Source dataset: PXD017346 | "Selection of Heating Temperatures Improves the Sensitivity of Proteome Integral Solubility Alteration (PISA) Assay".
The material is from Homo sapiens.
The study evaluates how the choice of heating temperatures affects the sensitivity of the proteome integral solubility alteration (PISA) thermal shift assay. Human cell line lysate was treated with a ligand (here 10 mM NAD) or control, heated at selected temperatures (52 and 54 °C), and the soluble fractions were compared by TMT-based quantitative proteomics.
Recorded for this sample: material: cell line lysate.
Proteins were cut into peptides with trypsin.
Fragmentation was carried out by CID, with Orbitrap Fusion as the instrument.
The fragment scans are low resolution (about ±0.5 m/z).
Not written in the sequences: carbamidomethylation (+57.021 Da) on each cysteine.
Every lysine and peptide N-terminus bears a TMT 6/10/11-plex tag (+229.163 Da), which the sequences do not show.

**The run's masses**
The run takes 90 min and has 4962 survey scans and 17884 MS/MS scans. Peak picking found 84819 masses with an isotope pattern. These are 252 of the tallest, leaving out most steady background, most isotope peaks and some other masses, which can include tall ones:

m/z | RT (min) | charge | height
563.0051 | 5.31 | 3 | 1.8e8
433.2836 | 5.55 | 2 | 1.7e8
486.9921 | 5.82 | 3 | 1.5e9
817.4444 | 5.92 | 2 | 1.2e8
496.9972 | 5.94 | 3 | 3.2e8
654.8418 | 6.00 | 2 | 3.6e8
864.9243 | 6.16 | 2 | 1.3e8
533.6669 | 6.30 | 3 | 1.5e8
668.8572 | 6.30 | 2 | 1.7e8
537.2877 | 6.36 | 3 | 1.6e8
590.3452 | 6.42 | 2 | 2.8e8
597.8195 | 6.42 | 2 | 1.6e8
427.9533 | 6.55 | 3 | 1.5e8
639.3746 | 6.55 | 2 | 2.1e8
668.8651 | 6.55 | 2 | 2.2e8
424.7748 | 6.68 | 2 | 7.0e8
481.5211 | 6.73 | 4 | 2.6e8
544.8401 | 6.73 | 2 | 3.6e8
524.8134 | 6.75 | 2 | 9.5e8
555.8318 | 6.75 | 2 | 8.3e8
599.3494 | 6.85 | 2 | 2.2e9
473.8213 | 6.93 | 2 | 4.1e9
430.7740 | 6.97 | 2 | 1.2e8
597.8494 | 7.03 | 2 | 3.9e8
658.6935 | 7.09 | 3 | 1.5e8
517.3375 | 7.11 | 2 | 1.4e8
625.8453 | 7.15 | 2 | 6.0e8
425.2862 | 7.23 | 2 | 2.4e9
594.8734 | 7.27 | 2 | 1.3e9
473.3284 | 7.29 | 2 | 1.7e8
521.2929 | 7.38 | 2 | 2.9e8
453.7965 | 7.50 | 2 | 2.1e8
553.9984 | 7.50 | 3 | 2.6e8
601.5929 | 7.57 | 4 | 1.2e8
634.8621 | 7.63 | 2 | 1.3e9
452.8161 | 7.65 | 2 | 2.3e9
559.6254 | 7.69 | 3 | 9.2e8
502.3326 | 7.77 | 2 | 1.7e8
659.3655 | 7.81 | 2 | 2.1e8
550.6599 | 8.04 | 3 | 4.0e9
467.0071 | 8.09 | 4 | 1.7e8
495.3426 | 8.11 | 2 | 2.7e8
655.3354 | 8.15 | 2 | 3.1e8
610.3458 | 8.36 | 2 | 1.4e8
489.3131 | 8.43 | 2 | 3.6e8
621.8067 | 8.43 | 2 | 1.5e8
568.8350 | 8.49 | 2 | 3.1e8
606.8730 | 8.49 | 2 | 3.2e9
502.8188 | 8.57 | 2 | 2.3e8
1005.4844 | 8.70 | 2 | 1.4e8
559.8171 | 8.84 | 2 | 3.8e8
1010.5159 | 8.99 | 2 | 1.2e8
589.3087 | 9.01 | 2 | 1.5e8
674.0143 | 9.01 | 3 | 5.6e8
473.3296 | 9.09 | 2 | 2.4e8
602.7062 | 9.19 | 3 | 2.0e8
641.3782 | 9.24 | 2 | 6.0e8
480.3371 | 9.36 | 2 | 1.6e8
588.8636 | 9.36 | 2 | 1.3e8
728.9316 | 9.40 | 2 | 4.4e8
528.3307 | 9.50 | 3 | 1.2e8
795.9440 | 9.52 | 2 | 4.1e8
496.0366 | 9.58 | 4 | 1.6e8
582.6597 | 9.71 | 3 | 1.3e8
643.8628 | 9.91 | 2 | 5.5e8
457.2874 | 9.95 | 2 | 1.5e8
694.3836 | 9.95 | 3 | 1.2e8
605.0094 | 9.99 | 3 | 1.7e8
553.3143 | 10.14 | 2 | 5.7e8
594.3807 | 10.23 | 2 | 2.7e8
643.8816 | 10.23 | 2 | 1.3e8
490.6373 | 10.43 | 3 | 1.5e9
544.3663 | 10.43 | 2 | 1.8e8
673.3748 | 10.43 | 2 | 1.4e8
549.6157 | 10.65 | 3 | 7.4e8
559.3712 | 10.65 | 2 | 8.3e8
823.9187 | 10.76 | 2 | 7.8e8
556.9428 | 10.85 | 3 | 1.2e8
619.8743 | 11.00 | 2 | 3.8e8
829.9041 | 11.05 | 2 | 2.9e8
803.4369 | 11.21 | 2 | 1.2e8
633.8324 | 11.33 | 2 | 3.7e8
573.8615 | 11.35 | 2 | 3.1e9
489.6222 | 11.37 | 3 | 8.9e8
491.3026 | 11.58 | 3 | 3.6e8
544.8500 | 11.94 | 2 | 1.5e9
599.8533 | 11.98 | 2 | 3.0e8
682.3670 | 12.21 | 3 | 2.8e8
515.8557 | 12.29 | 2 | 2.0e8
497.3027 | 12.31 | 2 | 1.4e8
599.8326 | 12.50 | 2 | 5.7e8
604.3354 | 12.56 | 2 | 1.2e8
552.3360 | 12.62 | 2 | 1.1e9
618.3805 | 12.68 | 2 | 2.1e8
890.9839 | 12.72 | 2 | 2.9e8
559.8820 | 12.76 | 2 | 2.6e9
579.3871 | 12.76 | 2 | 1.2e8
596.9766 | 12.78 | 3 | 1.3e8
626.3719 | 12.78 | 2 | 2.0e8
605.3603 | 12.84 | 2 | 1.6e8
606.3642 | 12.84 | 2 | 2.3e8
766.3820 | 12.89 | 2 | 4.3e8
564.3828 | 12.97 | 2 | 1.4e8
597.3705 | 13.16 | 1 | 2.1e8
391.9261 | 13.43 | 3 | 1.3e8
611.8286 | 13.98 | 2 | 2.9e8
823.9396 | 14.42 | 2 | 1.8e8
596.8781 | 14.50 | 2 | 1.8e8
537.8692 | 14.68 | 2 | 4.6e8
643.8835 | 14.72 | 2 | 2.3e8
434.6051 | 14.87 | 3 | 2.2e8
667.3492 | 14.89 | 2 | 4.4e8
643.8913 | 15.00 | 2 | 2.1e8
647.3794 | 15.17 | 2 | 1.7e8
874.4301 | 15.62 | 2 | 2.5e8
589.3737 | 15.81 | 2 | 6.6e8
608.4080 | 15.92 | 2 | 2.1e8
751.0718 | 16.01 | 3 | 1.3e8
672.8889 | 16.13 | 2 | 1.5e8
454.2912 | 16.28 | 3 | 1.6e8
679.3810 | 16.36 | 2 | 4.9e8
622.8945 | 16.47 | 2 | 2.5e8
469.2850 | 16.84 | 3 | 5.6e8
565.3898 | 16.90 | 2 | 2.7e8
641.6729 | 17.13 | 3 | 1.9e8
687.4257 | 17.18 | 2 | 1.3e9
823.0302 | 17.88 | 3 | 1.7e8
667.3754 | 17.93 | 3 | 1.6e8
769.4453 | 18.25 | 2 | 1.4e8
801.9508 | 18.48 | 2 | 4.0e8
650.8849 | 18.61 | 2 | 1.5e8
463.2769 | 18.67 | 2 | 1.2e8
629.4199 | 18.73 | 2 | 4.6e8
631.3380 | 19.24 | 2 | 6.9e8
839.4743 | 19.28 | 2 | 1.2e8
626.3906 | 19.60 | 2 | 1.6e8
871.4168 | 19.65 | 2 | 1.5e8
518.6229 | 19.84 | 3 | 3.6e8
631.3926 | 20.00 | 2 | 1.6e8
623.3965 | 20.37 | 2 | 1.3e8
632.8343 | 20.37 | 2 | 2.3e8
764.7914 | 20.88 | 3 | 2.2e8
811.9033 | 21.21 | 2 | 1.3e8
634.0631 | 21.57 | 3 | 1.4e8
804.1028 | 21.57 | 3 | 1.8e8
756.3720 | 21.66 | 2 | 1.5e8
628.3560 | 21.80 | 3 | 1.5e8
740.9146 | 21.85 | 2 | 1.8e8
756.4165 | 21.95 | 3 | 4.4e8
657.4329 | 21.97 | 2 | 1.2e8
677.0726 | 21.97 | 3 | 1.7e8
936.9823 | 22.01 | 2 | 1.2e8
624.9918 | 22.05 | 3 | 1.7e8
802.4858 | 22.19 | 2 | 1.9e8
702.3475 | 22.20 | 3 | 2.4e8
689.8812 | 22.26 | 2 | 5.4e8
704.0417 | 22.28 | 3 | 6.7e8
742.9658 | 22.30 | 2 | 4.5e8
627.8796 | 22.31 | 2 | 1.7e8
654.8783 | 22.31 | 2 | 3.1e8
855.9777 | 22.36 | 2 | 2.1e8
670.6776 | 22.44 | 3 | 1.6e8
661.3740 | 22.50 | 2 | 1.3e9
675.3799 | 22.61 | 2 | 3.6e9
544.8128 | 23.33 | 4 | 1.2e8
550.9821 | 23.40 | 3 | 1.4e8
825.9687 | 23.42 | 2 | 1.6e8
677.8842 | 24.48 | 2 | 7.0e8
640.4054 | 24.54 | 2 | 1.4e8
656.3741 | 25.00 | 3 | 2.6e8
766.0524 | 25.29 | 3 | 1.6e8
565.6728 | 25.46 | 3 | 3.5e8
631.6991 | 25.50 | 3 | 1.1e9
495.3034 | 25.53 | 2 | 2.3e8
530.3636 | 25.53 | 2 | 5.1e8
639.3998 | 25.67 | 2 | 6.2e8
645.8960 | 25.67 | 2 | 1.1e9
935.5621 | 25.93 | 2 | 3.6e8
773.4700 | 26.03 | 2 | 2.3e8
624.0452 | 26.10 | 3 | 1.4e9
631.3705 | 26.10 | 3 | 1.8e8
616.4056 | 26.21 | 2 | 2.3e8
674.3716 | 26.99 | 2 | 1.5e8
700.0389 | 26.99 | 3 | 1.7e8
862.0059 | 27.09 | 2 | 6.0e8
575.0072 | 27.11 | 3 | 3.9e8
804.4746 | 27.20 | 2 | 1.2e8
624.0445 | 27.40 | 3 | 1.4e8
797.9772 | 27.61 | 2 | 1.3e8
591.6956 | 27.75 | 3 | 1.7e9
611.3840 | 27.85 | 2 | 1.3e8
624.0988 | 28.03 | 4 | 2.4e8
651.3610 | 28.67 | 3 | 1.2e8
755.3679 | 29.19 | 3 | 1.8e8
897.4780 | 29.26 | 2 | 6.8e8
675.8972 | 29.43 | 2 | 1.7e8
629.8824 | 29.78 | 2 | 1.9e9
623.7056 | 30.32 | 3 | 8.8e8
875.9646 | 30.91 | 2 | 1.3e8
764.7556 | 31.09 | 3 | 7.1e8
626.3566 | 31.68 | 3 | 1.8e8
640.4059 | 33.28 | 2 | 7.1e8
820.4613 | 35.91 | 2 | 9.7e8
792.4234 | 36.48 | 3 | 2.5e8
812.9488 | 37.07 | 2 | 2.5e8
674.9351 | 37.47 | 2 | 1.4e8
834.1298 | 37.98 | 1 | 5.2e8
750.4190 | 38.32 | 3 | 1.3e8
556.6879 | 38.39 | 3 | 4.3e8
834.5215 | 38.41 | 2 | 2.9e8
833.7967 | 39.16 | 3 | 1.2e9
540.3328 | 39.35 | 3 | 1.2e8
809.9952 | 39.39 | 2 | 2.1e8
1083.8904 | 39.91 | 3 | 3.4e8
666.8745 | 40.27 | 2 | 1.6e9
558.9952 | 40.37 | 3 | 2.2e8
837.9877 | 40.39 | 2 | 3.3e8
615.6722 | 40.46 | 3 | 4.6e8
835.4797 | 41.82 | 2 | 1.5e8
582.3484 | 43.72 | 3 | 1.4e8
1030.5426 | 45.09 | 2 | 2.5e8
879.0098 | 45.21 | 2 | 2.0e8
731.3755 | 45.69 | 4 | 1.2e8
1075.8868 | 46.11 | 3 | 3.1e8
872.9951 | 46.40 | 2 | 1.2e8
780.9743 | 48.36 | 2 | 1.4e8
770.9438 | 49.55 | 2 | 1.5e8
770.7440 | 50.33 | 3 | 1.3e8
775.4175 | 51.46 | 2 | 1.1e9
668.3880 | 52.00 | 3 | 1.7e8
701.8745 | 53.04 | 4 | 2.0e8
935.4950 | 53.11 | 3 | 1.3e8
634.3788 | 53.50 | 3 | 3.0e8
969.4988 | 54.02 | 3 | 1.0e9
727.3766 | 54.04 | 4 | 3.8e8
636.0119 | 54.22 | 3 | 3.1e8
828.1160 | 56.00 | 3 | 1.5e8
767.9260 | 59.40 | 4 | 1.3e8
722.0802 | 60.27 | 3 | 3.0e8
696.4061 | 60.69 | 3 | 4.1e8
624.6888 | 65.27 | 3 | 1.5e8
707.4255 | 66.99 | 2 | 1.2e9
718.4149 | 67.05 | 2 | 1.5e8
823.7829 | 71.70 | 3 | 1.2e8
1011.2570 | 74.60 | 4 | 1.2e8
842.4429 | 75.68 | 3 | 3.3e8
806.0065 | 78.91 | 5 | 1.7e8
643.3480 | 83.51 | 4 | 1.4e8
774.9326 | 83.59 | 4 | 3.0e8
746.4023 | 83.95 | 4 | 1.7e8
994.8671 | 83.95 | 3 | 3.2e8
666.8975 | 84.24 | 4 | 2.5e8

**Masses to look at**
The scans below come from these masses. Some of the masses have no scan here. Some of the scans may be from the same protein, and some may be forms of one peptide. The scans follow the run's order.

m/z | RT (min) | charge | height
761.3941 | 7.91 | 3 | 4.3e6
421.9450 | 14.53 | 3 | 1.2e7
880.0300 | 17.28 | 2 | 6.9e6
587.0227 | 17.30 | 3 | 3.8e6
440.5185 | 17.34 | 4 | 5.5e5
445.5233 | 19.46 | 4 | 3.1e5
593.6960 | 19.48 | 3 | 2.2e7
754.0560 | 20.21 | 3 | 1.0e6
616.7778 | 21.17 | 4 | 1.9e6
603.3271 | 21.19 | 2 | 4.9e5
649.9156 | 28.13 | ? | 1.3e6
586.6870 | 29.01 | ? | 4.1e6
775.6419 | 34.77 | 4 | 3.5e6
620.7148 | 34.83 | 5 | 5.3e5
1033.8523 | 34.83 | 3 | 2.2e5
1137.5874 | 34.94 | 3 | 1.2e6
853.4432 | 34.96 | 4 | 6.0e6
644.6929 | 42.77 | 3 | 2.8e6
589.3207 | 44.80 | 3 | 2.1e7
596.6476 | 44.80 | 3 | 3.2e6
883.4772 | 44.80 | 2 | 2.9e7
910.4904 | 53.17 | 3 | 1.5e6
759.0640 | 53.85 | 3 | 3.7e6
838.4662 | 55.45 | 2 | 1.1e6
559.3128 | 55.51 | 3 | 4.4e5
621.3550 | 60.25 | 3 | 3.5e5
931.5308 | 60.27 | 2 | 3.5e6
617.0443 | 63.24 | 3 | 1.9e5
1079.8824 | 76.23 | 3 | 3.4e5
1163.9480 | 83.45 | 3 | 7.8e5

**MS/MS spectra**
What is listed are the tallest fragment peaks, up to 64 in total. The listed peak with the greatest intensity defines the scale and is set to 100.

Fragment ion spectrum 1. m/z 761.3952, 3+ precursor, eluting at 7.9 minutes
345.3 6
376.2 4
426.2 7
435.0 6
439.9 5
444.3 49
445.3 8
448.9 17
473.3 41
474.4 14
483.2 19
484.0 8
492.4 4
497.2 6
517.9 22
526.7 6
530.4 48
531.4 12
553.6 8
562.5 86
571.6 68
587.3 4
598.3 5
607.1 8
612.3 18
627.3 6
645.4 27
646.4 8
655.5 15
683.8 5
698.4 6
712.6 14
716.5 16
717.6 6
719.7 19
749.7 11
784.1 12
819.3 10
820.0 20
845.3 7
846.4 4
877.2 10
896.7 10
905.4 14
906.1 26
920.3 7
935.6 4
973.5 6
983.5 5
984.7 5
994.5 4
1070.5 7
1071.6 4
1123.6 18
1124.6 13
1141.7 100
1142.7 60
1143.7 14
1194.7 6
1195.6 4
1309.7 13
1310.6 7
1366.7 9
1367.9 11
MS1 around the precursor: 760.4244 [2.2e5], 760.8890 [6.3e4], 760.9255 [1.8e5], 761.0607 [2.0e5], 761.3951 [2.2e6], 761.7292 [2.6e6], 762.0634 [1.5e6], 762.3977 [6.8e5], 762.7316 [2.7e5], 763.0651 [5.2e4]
Proposed sequence: DVPGGGPSSSAPAGAEADGPK
Assignment confidence: secure
Protein: MICAL-like protein 1 (MICALL1, Q8N3F8)
Peak labels:
376.2: y1
473.3: y2
530.4: y3
645.4: y4
716.5: y5
845.3: y6
973.5: y8
607.1: y11++
920.3: y19++
345.3: b1
444.3: b2
712.6: b6
448.9: b8++
983.5: b9
1070.5: b10
1309.7: b13
1366.7: b14
719.7: b15++
784.1: b16++
819.3: b17++
877.2: b18++
905.4: b19++
698.4: y5-H2O
1194.7: y11-H2O
426.2: b2-H2O
562.5: b11-H2O++ or y10-H2O++
571.6: y10++ or b11++
655.5: b13++ or b5
896.7: b8 or b19-H2O++
1123.6: b11-H2O or y10-H2O
1141.7: y10 or b11
445.3: b2 isotope
474.4: y2 isotope
531.4: y3 isotope
646.4: y4 isotope
717.6: y5 isotope
846.4: y6 isotope
1071.6: b10 isotope
1195.6: y11-H2O isotope
1310.6: b13 isotope

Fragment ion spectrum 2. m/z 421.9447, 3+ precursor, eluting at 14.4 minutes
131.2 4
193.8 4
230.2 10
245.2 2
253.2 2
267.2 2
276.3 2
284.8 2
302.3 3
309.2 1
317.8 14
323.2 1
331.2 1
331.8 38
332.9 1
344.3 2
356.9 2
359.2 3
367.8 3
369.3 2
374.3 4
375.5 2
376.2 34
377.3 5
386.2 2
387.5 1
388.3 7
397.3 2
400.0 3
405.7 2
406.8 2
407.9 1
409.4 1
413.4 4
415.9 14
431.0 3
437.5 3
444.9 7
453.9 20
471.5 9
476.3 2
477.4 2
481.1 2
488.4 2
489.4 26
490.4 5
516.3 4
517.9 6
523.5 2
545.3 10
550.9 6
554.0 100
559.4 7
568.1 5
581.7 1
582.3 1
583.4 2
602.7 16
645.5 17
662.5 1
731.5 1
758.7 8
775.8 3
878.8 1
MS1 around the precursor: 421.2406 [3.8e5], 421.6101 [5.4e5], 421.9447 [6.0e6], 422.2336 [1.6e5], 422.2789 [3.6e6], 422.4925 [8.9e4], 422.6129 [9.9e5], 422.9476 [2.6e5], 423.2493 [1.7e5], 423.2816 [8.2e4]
Proposed sequence: TPPHLLK
Assignment confidence: uncertain
Protein: Polypeptide N-acetylgalactosaminyltransferase 18 (GALNT18, Q6P9A2), if the peptide is right
Peak labels:
376.2: y1
489.4: y2
602.7: y3
331.8: b4++
388.3: b5++
444.9: b6++
359.2: y1-NH3
471.5: y2-H2O
415.9: precursor-H2O+++
377.3: y1 isotope
490.4: y2 isotope

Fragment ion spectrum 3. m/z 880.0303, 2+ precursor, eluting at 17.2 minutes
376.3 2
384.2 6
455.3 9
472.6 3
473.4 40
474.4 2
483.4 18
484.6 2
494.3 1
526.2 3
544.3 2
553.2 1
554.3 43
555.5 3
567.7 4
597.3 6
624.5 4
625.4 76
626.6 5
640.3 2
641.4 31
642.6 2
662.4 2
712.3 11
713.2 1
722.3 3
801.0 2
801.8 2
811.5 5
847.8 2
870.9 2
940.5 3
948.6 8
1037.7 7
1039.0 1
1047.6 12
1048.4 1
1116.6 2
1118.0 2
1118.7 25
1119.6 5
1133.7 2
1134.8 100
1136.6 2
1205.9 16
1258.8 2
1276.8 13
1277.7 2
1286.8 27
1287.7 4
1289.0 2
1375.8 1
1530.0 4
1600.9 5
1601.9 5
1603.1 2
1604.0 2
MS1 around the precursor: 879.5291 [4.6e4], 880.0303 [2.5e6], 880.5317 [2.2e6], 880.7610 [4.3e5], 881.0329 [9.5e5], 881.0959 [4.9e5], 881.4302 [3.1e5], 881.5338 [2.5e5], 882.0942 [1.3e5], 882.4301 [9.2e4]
Proposed sequence: PGVAAPPEVAPAPK
Assignment confidence: secure
Protein: Protein PRRC2C (PRRC2C, Q9Y520)
Peak labels:
376.3: y1
473.4: y2
641.4: y4
712.3: y5
811.5: y6
940.5: y7
1037.7: y8
1134.8: y9
1205.9: y10
1276.8: y11
384.2: b2
483.4: b3
554.3: b4
625.4: b5
948.6: b8
1047.6: b9
1118.7: b10
1286.8: b12
624.5: y4-NH3
597.3: a5
455.3: a3 or y2-H2O
474.4: y2 isotope
555.5: b4 isotope
626.6: b5 isotope
642.6: y4 isotope
713.2: y5 isotope
1048.4: b9 isotope
1119.6: b10 isotope
1277.7: y11 isotope
1287.7: b12 isotope

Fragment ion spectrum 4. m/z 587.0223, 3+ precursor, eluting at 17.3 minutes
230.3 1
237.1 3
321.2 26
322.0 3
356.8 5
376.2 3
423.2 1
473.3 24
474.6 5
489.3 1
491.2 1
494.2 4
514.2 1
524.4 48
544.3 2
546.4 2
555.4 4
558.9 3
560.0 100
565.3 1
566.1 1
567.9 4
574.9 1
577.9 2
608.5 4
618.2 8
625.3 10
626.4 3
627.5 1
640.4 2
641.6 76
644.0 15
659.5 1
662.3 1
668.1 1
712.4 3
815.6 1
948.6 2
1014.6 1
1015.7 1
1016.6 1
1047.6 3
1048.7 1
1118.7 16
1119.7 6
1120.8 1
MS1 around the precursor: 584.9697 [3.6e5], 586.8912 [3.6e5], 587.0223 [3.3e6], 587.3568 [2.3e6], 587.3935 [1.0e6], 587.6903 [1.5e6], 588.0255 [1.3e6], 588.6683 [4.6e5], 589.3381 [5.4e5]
The same neutral mass as scan 3, at another charge and at about the same time. The peaks in common include scan 3's b5, b8, b9, b10, y1, y2, y4 and y5.
Proposed sequence: PGVAAPPEVAPAPK
Assignment confidence: secure
Protein: Protein PRRC2C (PRRC2C, Q9Y520)
Peak labels:
376.2: y1
473.3: y2
237.1: y2++
641.6: y4
321.2: y4++
712.4: y5
356.8: y5++
567.9: y9++
625.3: b5
948.6: b8
1047.6: b9
524.4: b9++
1118.7: b10
560.0: b10++
608.5: b11++
644.0: b12++
558.9: y9-H2O++
626.4: b5 isotope
1048.7: b9 isotope
1119.7: b10 isotope

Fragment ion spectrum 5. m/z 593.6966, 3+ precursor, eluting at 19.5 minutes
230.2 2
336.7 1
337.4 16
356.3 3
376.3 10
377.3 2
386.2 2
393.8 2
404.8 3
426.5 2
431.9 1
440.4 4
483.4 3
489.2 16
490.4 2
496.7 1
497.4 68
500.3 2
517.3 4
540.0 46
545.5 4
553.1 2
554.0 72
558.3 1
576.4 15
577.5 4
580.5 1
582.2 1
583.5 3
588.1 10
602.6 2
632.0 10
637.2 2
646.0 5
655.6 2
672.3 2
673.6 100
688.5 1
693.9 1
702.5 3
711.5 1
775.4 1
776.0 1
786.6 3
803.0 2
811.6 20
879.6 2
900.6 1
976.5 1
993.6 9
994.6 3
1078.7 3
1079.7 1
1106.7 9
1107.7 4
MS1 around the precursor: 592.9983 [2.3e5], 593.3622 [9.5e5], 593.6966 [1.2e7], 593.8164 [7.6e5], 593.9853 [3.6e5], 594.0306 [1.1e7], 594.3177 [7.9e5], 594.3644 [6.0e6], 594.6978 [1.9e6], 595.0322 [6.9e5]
Proposed sequence: RMPPPANLPSLK
Assignment confidence: secure
Protein: Protein PRRC2C (PRRC2C, Q9Y520) (or a close relative)
Peak labels:
376.3: y1
576.4: y3
673.6: y4
337.4: y4++
786.6: y5
900.6: y6
583.5: y9++
632.0: y10++
386.2: b1
517.3: b2
356.3: b4++
404.8: b5++
879.6: b6
440.4: b6++
993.6: b7
497.4: b7++
1106.7: b8
554.0: b8++
646.0: b10++
702.5: b11++
655.6: y4-H2O
588.1: precursor-H2O+++
377.3: y1 isotope
577.5: y3 isotope
994.6: b7 isotope
1107.7: b8 isotope

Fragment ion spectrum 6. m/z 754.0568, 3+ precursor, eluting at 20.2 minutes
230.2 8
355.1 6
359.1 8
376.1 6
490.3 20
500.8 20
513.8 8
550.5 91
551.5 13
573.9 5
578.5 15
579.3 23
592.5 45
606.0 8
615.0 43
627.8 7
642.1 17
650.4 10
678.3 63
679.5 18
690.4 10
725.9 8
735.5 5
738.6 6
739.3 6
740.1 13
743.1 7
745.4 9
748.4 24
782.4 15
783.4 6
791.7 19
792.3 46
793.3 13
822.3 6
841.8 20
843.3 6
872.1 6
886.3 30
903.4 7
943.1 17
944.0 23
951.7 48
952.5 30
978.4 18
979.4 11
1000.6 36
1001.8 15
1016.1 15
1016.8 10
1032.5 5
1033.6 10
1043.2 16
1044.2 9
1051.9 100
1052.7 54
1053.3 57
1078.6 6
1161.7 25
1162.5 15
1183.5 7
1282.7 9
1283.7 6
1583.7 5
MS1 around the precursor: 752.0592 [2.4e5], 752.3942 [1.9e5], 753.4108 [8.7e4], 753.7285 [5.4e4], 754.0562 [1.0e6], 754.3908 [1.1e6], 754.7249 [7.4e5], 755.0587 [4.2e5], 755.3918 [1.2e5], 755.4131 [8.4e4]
Proposed sequence: EGYVPQEEVPVYENK, carrying a sodium ion in place of a proton (+21.982 Da) at an undetermined site
Assignment confidence: probable
Protein: Isoform 2 of Partner of Y14 and mago (PYM1, Q9BRP8-2) (or a close relative)
Peak labels:
376.1: y1
490.3: y2
782.4: y4
978.4: y6
615.0: y8++
792.3: y11++
841.8: y12++
951.7: y14++
579.3: b3
678.3: b4
903.4: b6
1032.5: b7
1183.5: b8
592.5: b8++
1282.7: b9
642.1: b9++
690.4: b10++
740.1: b11++
886.3: b13++
606.0: y8-H2O++
650.4: a4
748.4: precursor-H2O+++
783.4: y4 isotope
979.4: y6 isotope
1283.7: b9 isotope

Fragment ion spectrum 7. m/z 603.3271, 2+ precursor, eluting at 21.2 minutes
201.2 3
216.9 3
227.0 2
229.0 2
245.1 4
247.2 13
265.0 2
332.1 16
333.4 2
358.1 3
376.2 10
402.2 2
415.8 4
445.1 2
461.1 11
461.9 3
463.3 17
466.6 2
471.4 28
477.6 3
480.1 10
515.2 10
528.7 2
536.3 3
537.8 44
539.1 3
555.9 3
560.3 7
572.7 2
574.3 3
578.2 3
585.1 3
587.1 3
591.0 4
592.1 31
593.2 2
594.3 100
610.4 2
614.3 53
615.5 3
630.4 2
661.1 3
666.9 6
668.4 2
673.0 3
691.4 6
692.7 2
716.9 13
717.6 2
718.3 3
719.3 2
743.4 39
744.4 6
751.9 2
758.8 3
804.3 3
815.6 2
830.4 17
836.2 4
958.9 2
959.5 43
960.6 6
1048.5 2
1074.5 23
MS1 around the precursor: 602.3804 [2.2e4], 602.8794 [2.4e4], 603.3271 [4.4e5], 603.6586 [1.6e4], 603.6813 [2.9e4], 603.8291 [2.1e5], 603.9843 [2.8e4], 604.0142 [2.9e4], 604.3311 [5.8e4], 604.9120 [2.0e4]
Proposed sequence: TALVESEDL
Assignment confidence: secure
Protein: Palladin (PALLD, Q8WX93)
Peak labels:
247.2: y2
376.2: y3
463.3: y4
592.1: y5
691.4: y6
804.3: y7
402.2: b2
515.2: b3
614.3: b4
743.4: b5
830.4: b6
959.5: b7
1074.5: b8
229.0: y2-H2O
358.1: y3-H2O
574.3: y5-H2O
594.3: precursor-H2O++
593.2: y5 isotope
615.5: b4 isotope
744.4: b5 isotope
960.6: b7 isotope

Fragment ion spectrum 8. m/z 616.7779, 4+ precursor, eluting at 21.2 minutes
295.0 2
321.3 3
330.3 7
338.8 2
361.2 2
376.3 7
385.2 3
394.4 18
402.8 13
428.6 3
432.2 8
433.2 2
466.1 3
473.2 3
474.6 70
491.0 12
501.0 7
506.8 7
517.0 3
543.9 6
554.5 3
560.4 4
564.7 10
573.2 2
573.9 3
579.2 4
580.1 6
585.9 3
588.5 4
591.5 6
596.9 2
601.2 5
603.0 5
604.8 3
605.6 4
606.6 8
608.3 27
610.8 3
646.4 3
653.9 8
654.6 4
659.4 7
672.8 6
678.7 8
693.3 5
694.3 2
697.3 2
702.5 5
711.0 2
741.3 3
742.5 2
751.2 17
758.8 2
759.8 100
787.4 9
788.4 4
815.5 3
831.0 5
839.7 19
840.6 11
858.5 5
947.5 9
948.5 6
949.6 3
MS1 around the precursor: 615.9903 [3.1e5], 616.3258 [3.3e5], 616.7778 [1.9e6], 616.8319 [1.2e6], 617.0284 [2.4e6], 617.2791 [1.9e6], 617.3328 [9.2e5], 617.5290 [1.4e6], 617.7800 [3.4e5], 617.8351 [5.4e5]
Proposed sequence: AGDWQCPNPGCGNQNFAWR
Assignment confidence: secure
Protein: RNA-binding protein EWS (EWSR1, Q01844)
Peak labels:
361.2: y2
432.2: y3
579.2: y4
693.3: y5
653.9: y11++
759.8: y13++
839.7: y14++
473.2: b3
659.4: b4
787.4: b5
394.4: b5++
947.5: b6
474.6: b6++
433.2: y3 isotope
694.3: y5 isotope
788.4: b5 isotope
948.5: b6 isotope

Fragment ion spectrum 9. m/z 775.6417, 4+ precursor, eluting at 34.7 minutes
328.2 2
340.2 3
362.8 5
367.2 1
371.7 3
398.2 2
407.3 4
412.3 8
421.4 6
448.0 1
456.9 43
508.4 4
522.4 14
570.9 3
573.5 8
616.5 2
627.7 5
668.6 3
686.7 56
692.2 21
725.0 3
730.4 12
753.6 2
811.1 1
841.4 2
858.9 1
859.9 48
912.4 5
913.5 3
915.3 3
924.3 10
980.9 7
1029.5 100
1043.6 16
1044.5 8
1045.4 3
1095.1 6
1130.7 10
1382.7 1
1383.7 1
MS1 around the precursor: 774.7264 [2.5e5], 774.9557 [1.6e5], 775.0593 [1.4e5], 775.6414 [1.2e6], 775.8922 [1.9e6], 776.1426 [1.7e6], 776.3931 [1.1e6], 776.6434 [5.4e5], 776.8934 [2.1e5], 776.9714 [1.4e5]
Proposed sequence: HCQSVAMPIEPGDIGYVDTTHWK
Assignment confidence: secure
Protein: Bombesin receptor-activated protein C6orf89 (C6orf89, Q6UWU4)
Peak labels:
668.6: y9++
725.0: y10++
859.9: y13++
573.5: y13+++
924.3: y14++
616.5: y14+++
980.9: y15++
686.7: y16+++
730.4: y17+++
367.2: b1
371.7: b4++
841.4: b5
421.4: b5++
912.4: b6
456.9: b6++
1043.6: b7
522.4: b7++
570.9: b8++
1382.7: b10
692.2: b10++
913.5: b6 isotope
1044.5: b7 isotope
1383.7: b10 isotope

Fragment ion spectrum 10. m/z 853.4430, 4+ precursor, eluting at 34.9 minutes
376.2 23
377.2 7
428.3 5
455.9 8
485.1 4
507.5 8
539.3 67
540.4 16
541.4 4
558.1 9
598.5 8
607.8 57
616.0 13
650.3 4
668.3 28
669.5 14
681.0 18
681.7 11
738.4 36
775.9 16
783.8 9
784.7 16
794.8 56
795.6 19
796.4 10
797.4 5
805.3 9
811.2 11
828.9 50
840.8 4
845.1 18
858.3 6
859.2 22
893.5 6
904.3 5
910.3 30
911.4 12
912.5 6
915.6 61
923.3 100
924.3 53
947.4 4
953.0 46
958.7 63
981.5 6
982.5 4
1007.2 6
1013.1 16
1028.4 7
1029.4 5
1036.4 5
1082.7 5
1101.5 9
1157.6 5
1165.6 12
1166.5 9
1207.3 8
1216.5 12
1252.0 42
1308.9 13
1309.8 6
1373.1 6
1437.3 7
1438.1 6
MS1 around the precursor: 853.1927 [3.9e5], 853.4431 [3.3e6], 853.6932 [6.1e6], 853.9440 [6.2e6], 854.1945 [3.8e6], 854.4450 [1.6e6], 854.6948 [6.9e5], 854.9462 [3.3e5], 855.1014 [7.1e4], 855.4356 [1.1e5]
Proposed sequence: RLLGADSATVFNIQEPEEETANQEYK
Assignment confidence: secure
Protein: Palladin (PALLD, Q8WX93)
Peak labels:
376.2: y1
539.3: y2
668.3: y3
796.4: y4
455.9: y5++
981.5: y6
1082.7: y7
783.8: y11++
428.3: b6++
558.1: b9++
607.8: b10++
681.0: b11++
738.4: b12++
794.8: b13++
858.3: b14++
923.3: b15++
1165.6: b19++
650.3: y3-H2O
893.5: y5-NH3
377.2: y1 isotope
540.4: y2 isotope
797.4: y4 isotope
982.5: y6 isotope

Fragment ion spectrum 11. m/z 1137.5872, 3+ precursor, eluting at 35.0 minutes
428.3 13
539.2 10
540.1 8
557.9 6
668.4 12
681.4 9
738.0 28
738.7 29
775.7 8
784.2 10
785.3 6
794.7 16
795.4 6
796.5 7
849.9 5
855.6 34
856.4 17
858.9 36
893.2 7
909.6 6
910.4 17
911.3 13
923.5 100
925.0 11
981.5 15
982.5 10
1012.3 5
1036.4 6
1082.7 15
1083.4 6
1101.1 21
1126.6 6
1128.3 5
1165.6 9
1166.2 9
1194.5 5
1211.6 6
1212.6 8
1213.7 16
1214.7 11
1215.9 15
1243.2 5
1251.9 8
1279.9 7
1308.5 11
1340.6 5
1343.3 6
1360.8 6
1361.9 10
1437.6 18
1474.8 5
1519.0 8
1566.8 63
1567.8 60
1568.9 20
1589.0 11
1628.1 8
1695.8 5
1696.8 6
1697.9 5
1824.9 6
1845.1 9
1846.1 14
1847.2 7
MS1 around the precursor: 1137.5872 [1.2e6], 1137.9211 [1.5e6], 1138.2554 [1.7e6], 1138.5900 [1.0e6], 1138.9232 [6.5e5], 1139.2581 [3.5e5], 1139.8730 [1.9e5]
The same neutral mass as scan 10, in a different charge state and at about the same time. Shared peaks include scan 10's b13++, b19++, y2, y3, y4, y6, y7 and y11++.
Proposed sequence: RLLGADSATVFNIQEPEEETANQEYK
Assignment confidence: secure
Protein: Palladin (PALLD, Q8WX93)
Peak labels:
539.2: y2
668.4: y3
796.5: y4
910.4: y5
981.5: y6
1082.7: y7
1211.6: y8
1340.6: y9
1566.8: y11
784.2: y11++
1695.8: y12
855.6: b6
428.3: b6++
557.9: b9++
1213.7: b10
1360.8: b11
1474.8: b12
738.0: b12++
794.7: b13++
858.9: b14++
1845.1: b15
1036.4: b17++
1165.6: b19++
1215.9: b20++
1308.5: b22++
856.4: b6 isotope
982.5: y6 isotope
1214.7: b10 isotope
1567.8: y11 isotope
1696.8: y12 isotope

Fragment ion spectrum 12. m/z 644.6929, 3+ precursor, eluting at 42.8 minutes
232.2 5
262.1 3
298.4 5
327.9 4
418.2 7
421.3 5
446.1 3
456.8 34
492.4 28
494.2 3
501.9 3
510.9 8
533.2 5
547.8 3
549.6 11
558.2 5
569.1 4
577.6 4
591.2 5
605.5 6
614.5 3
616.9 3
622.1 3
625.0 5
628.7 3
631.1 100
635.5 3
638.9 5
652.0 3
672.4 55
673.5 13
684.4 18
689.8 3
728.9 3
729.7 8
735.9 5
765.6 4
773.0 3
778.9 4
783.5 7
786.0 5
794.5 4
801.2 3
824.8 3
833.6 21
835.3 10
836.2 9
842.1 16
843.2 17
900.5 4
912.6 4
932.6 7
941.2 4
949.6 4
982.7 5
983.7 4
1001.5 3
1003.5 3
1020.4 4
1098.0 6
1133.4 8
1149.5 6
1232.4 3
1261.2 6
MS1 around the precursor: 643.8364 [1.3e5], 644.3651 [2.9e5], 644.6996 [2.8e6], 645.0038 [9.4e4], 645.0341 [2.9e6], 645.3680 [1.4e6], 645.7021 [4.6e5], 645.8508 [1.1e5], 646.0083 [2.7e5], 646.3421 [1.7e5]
Proposed sequence: IIEVVEANYPETLGR
Assignment confidence: secure
Protein: SEC14-like protein 1 (SEC14L1, Q92503)
Peak labels:
232.2: y2
446.1: y4
672.4: y6
835.3: y7
949.6: y8
1020.4: y9
510.9: y9++
1149.5: y10
625.0: y11++
684.4: b4
783.5: b5
912.6: b6
456.8: b6++
492.4: b7++
549.6: b8++
631.1: b9++
794.5: b12++
765.6: b5-H2O
842.1: b13-H2O++
673.5: y6 isotope

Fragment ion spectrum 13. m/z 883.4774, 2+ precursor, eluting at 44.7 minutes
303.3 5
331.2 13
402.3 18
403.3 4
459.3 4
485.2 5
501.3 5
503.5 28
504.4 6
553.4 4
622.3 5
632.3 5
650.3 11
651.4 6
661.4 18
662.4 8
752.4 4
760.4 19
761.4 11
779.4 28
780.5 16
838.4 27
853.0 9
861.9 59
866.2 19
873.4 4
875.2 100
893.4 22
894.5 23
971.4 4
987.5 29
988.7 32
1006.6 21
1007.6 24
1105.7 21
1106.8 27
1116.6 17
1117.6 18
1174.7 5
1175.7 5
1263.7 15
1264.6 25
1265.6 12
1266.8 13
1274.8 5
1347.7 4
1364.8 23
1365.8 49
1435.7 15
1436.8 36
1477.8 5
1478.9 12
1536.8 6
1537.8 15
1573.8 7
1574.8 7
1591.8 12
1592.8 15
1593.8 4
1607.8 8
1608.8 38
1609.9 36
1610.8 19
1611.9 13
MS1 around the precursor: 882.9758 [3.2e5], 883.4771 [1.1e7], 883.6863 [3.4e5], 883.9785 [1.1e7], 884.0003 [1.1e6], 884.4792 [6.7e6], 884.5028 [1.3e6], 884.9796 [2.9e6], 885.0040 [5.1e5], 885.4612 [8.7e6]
Proposed sequence: TATFENIVCVLNR
Assignment confidence: secure
Protein: TNF receptor-associated factor 2 (TRAF2, Q12933)
Peak labels:
501.3: y4
661.4: y5
760.4: y6
873.4: y7
987.5: y8
1116.6: y9
1263.7: y10
1435.7: y12
331.2: b1
503.5: b3
650.3: b4
779.4: b5
893.4: b6
1006.6: b7
1105.7: b8
1477.8: b11
1591.8: b12
485.2: b3-H2O
1573.8: b12-H2O
303.3: a1
622.3: a4
402.3: y3 or b2
1364.8: y11 or b10
504.4: b3 isotope
651.4: b4 isotope
662.4: y5 isotope
780.5: b5 isotope

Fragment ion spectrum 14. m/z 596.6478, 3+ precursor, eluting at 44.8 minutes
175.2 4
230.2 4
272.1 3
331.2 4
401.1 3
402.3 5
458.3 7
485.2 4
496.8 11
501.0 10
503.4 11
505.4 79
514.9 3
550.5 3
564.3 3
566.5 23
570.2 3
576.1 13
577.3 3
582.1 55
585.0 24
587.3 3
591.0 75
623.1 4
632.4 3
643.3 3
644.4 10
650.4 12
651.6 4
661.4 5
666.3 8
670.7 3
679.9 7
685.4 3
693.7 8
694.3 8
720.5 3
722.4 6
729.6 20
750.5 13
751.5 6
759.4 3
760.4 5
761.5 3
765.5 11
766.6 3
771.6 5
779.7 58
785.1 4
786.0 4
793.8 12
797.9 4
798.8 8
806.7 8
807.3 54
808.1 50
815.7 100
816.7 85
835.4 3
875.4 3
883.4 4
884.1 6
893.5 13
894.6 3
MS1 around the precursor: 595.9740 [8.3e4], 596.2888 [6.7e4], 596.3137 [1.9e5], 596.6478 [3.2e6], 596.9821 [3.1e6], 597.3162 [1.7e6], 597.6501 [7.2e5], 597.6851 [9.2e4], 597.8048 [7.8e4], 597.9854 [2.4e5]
Proposed sequence: unassigned

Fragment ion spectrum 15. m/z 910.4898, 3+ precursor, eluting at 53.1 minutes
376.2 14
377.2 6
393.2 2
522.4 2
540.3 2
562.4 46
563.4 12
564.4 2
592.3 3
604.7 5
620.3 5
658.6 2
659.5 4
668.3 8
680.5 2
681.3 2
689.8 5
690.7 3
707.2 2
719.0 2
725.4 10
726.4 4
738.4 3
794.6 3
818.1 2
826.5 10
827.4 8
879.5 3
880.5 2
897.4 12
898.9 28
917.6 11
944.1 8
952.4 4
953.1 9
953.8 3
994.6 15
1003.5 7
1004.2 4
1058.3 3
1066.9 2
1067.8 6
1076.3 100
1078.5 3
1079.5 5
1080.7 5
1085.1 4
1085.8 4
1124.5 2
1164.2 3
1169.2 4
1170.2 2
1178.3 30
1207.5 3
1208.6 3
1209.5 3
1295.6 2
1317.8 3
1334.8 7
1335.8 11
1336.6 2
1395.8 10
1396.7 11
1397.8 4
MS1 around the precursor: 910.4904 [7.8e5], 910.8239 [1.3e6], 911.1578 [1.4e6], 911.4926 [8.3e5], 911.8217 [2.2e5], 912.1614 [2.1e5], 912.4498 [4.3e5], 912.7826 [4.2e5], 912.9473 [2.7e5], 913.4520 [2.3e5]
Proposed sequence: YQVSSN[Deamidated]GIQSTPLNLATYWK
Assignment confidence: probable
Protein: F-BAR domain only protein 2 (FCHO2, Q0JRZ9)
Peak labels:
376.2: y1
562.4: y2
725.4: y3
826.5: y4
897.4: y5
1334.8: y9
668.3: y9++
393.2: b1
620.3: b3
1079.5: b8
1207.5: b9
1395.8: b11
879.5: y5-H2O
1317.8: y9-NH3
592.3: a3
563.4: y2 isotope
726.4: y3 isotope
1208.6: b9 isotope

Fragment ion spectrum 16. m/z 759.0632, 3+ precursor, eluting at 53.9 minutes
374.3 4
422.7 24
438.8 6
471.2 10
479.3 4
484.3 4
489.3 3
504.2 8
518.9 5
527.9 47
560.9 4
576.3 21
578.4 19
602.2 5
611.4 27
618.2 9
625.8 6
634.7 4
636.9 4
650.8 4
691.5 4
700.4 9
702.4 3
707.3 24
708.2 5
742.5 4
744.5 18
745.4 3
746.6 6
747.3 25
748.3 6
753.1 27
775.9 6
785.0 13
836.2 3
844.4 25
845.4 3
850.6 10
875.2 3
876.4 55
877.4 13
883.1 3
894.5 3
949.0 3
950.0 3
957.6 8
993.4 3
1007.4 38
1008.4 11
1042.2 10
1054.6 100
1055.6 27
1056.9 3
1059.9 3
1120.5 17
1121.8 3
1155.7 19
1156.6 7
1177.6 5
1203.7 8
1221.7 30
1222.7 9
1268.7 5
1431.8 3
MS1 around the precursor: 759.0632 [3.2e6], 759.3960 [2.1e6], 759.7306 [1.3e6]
Proposed sequence: GAIFEEMLTPLHMSQSVR
Assignment confidence: secure
Protein: BTB/POZ domain-containing protein KCTD9 (KCTD9, Q7L273)
Peak labels:
489.3: y4
576.3: y5
707.3: y6
844.4: y7
422.7: y7++
957.6: y8
479.3: y8++
1054.6: y9
527.9: y9++
1155.7: y10
578.4: y10++
1268.7: y11
634.7: y11++
700.4: y12++
618.2: b4
747.3: b5
876.4: b6
1007.4: b7
1120.5: b8
1221.7: b9
611.4: b9++
1431.8: b11
785.0: b12++
850.6: b13++
650.8: b10-H2O++
1042.2: b17-H2O++
471.2: b3 or y4-H2O
753.1: precursor-H2O+++
708.2: y6 isotope
748.3: b5 isotope
845.4: y7 isotope
877.4: b6 isotope
1008.4: b7 isotope
1055.6: y9 isotope
1156.6: y10 isotope
1222.7: b9 isotope

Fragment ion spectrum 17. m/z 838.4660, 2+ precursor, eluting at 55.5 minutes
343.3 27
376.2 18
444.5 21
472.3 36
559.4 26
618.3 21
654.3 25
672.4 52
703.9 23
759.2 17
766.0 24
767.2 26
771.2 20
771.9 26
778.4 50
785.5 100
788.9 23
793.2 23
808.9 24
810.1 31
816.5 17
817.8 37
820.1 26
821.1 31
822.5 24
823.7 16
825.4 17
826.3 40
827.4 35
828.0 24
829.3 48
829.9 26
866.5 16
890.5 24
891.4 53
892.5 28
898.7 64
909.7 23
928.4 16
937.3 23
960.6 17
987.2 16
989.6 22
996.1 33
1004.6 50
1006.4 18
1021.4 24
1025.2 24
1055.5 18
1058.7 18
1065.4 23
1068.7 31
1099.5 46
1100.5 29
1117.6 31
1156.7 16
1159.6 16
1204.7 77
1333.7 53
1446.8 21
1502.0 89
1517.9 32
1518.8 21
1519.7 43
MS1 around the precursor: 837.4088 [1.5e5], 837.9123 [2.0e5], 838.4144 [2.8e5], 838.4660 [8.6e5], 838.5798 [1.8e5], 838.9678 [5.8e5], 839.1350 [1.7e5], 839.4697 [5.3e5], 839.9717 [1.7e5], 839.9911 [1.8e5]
Proposed sequence: LESLLLCTLNDR
Assignment confidence: secure
Protein: Ras GTPase-activating protein 1 (RASA1, P20936)
Peak labels:
618.3: y5
778.4: y6
891.4: y7
1004.6: y8
1117.6: y9
1204.7: y10
1333.7: y11
343.3: b1
472.3: b2
559.4: b3
672.4: b4
785.5: b5
898.7: b6
1058.7: b7
1159.6: b8
1502.0: b11
829.3: precursor-H2O++
892.5: y7 isotope

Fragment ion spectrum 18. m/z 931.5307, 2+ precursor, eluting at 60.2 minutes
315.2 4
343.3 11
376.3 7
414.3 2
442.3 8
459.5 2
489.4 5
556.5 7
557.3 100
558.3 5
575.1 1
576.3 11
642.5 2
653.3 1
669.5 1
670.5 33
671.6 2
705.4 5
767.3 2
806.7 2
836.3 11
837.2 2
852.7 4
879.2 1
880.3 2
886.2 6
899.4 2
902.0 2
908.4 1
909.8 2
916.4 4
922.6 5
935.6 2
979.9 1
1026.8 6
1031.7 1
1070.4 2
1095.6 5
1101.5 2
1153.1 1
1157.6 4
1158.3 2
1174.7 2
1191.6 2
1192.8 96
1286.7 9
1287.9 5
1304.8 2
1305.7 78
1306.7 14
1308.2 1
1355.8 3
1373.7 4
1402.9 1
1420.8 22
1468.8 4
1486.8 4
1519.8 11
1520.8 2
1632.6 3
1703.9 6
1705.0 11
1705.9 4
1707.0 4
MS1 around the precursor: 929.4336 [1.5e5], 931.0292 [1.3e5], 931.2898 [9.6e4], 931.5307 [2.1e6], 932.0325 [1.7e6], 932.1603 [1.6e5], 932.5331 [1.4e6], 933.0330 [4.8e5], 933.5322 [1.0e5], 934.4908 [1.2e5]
Proposed sequence: LVDLPCVMESLK
Assignment confidence: secure
Protein: Transcription initiation factor TFIID subunit 7 (TAF7, Q15545)
Peak labels:
376.3: y1
489.4: y2
576.3: y3
705.4: y4
836.3: y5
935.6: y6
1095.6: y7
1192.8: y8
1305.7: y9
1420.8: y10
1519.8: y11
343.3: b1
442.3: b2
557.3: b3
670.5: b4
767.3: b5
1026.8: b7
1157.6: b8
1286.7: b9
1373.7: b10
1486.8: b11
1355.8: b10-H2O
1468.8: b11-H2O
315.2: a1
922.6: precursor-H2O++
671.6: b4 isotope
837.2: y5 isotope
1287.9: b9 isotope
1306.7: y9 isotope
1520.8: y11 isotope

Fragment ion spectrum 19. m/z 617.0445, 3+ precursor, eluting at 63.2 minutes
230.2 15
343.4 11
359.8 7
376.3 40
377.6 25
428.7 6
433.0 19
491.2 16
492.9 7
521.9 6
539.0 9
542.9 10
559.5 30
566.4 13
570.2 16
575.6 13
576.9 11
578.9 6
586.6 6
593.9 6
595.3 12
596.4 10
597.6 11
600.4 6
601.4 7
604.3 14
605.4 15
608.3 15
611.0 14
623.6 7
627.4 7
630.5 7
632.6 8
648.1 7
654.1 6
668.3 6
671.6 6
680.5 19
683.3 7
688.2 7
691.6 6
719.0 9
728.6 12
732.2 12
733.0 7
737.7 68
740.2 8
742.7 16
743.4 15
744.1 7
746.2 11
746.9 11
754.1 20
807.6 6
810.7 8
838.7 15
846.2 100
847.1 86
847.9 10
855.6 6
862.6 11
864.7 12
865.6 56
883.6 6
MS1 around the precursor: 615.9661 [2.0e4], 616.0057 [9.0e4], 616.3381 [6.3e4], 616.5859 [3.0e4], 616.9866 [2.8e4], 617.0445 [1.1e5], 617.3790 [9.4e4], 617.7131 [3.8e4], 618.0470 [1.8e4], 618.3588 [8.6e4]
Proposed sequence: LNIIIVAEGAIDK and a sodium ion in place of a proton (+21.982 Da), position not fixed by the fragments
Assignment confidence: probable
Protein: ATP-dependent 6-phosphofructokinase, muscle type (PFKM, P08237)
Peak labels:
376.3: y1
491.2: y2
604.3: y3
732.2: y5
754.1: y12++
570.2: b3
683.3: b4
559.5: b8++
737.7: b12++
611.0: precursor-H2O+++

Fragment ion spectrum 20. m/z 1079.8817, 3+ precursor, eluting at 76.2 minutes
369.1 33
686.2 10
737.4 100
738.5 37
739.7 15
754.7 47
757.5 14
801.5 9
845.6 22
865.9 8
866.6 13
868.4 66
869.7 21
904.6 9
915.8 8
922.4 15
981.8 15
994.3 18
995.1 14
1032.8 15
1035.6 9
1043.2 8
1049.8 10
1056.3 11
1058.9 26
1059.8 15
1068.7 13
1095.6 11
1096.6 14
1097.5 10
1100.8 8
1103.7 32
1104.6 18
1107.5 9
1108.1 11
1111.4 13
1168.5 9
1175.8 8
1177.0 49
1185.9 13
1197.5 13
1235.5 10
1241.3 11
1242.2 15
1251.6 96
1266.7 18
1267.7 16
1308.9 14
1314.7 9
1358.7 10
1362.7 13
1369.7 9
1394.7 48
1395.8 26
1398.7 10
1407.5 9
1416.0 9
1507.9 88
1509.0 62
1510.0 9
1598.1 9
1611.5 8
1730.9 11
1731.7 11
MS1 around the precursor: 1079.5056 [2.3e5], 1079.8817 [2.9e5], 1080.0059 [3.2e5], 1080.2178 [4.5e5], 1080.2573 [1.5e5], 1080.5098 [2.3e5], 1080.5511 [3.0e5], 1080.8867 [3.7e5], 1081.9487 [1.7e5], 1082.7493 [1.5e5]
Proposed sequence: DLLSVFQAYQLPADDYTSLMPVGDPPR
Assignment confidence: probable
Protein: Epithelial splicing regulatory protein 2 (ESRP2, Q9H6T0)
Peak labels:
369.1: y3
737.4: y7
868.4: y8
1068.7: y10
1730.9: y16
865.9: y16++
922.4: y17++
1241.3: y22++
757.5: b5
904.6: b6
1032.8: b7
1266.7: b9
1394.7: b10
1507.9: b11
754.7: b11++
1185.9: b19++
1251.6: b20++
1314.7: y12-H2O
1177.0: b19-H2O++
1242.2: b20-H2O++
1103.7: y20++ or b8
738.5: y7 isotope
1267.7: b9 isotope
1395.8: b10 isotope
1509.0: b11 isotope

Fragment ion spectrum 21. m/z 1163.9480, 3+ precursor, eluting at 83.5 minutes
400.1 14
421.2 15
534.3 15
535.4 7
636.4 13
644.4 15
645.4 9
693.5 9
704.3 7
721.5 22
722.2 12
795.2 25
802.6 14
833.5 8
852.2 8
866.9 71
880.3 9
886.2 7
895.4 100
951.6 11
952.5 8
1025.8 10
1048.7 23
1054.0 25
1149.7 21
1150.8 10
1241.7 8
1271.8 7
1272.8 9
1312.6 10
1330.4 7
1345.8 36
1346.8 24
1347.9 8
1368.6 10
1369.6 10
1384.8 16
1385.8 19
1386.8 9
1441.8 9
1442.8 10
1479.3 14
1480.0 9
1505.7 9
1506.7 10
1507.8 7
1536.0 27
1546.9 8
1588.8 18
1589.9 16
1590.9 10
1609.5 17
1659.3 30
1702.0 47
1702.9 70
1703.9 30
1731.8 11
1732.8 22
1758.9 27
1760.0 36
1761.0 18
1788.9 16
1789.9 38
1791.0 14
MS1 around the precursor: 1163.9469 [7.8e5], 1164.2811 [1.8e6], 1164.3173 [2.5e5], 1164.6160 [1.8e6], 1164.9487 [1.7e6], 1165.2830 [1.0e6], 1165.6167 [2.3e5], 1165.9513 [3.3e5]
Proposed sequence: GLPFSAGPTDVLGFLGPECPVTGGTEGLLFVR
Assignment confidence: secure
Protein: Epithelial splicing regulatory protein 2 (ESRP2, Q9H6T0)
Peak labels:
421.2: y3
534.3: y4
704.3: y6
833.5: y7
1048.7: y10
1149.7: y11
1345.8: y13
1505.7: y14
1731.8: y16
866.9: y16++
1788.9: y17
895.4: y17++
951.6: y18++
1054.0: y20++
644.4: b4
802.6: b6
1271.8: b11
636.4: b11++
1384.8: b12
1441.8: b13
721.5: b13++
1588.8: b14
1702.0: b15
1758.9: b16
880.3: b16++
886.2: y17-H2O++
1150.8: y11 isotope
1346.8: y13 isotope
1506.7: y14 isotope
1589.9: b14 isotope
1760.0: b16 isotope

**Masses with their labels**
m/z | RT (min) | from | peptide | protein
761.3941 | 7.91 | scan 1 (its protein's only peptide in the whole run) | DVPGGGPSSSAPAGAEADGPK | MICALL1 (rests on one peptide)
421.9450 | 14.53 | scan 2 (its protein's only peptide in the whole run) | TPPHLLK (only a guess) | GALNT18, if the peptide is right (rests on one peptide)
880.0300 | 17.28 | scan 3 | PGVAAPPEVAPAPK | PRRC2C
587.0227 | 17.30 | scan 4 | PGVAAPPEVAPAPK | PRRC2C
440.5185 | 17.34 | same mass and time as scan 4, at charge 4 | PGVAAPPEVAPAPK | PRRC2C
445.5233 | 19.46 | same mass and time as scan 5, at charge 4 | RMPPPANLPSLK | PRRC2C (or a close relative)
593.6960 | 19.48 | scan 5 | RMPPPANLPSLK | PRRC2C (or a close relative)
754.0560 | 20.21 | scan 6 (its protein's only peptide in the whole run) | EGYVPQEEVPVYENK + a sodium ion in place of a proton (+21.982 Da) (site open) | PYM1 (or a close relative) (rests on one peptide)
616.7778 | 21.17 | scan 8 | AGDWQCPNPGCGNQNFAWR | EWSR1
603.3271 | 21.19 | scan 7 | TALVESEDL | PALLD
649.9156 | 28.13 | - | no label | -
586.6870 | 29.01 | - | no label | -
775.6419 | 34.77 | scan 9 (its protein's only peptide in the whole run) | HCQSVAMPIEPGDIGYVDTTHWK | C6orf89 (rests on one peptide)
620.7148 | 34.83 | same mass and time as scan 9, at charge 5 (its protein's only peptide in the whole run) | HCQSVAMPIEPGDIGYVDTTHWK | C6orf89 (rests on one peptide)
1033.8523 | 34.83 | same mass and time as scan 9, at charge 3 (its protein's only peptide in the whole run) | HCQSVAMPIEPGDIGYVDTTHWK | C6orf89 (rests on one peptide)
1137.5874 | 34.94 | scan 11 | RLLGADSATVFNIQEPEEETANQEYK | PALLD
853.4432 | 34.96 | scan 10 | RLLGADSATVFNIQEPEEETANQEYK | PALLD
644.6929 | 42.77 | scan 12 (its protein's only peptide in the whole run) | IIEVVEANYPETLGR | SEC14L1 (rests on one peptide)
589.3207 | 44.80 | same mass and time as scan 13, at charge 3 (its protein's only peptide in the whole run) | TATFENIVCVLNR | TRAF2 (rests on one peptide)
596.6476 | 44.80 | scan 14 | no label | -
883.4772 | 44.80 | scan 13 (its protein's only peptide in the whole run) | TATFENIVCVLNR | TRAF2 (rests on one peptide)
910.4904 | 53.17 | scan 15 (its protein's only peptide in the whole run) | YQVSSN[Deamidated]GIQSTPLNLATYWK | FCHO2 (rests on one peptide)
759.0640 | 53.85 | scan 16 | GAIFEEMLTPLHMSQSVR | KCTD9
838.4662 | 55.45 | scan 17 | LESLLLCTLNDR | RASA1
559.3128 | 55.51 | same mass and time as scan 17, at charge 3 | LESLLLCTLNDR | RASA1
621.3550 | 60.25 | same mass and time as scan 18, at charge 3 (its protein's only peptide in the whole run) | LVDLPCVMESLK | TAF7 (rests on one peptide)
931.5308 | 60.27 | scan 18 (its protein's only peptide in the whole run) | LVDLPCVMESLK | TAF7 (rests on one peptide)
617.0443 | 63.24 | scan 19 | LNIIIVAEGAIDK with a sodium ion in place of a proton (+21.982 Da) (unlocalised) | PFKM
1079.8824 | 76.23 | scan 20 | DLLSVFQAYQLPADDYTSLMPVGDPPR | ESRP2
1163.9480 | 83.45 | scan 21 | GLPFSAGPTDVLGFLGPECPVTGGTEGLLFVR | ESRP2

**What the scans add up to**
- Scans 3, 4 and 5: 2 peptides of Protein PRRC2C (PRRC2C, Q9Y520). These scans cover residues 53-64 and 106-119 of its 2896 residues. 1 of the peptides could also come from a close relative.
- Scans 7, 10 and 11: 2 peptides of Palladin (PALLD, Q8WX93). These scans cover residues 935-960 and 1375-1383 of its 1383 residues.
- Scans 20 and 21: 2 peptides of Epithelial splicing regulatory protein 2 (ESRP2, Q9H6T0). These scans cover residues 364-395 and 689-715 of its 727 residues.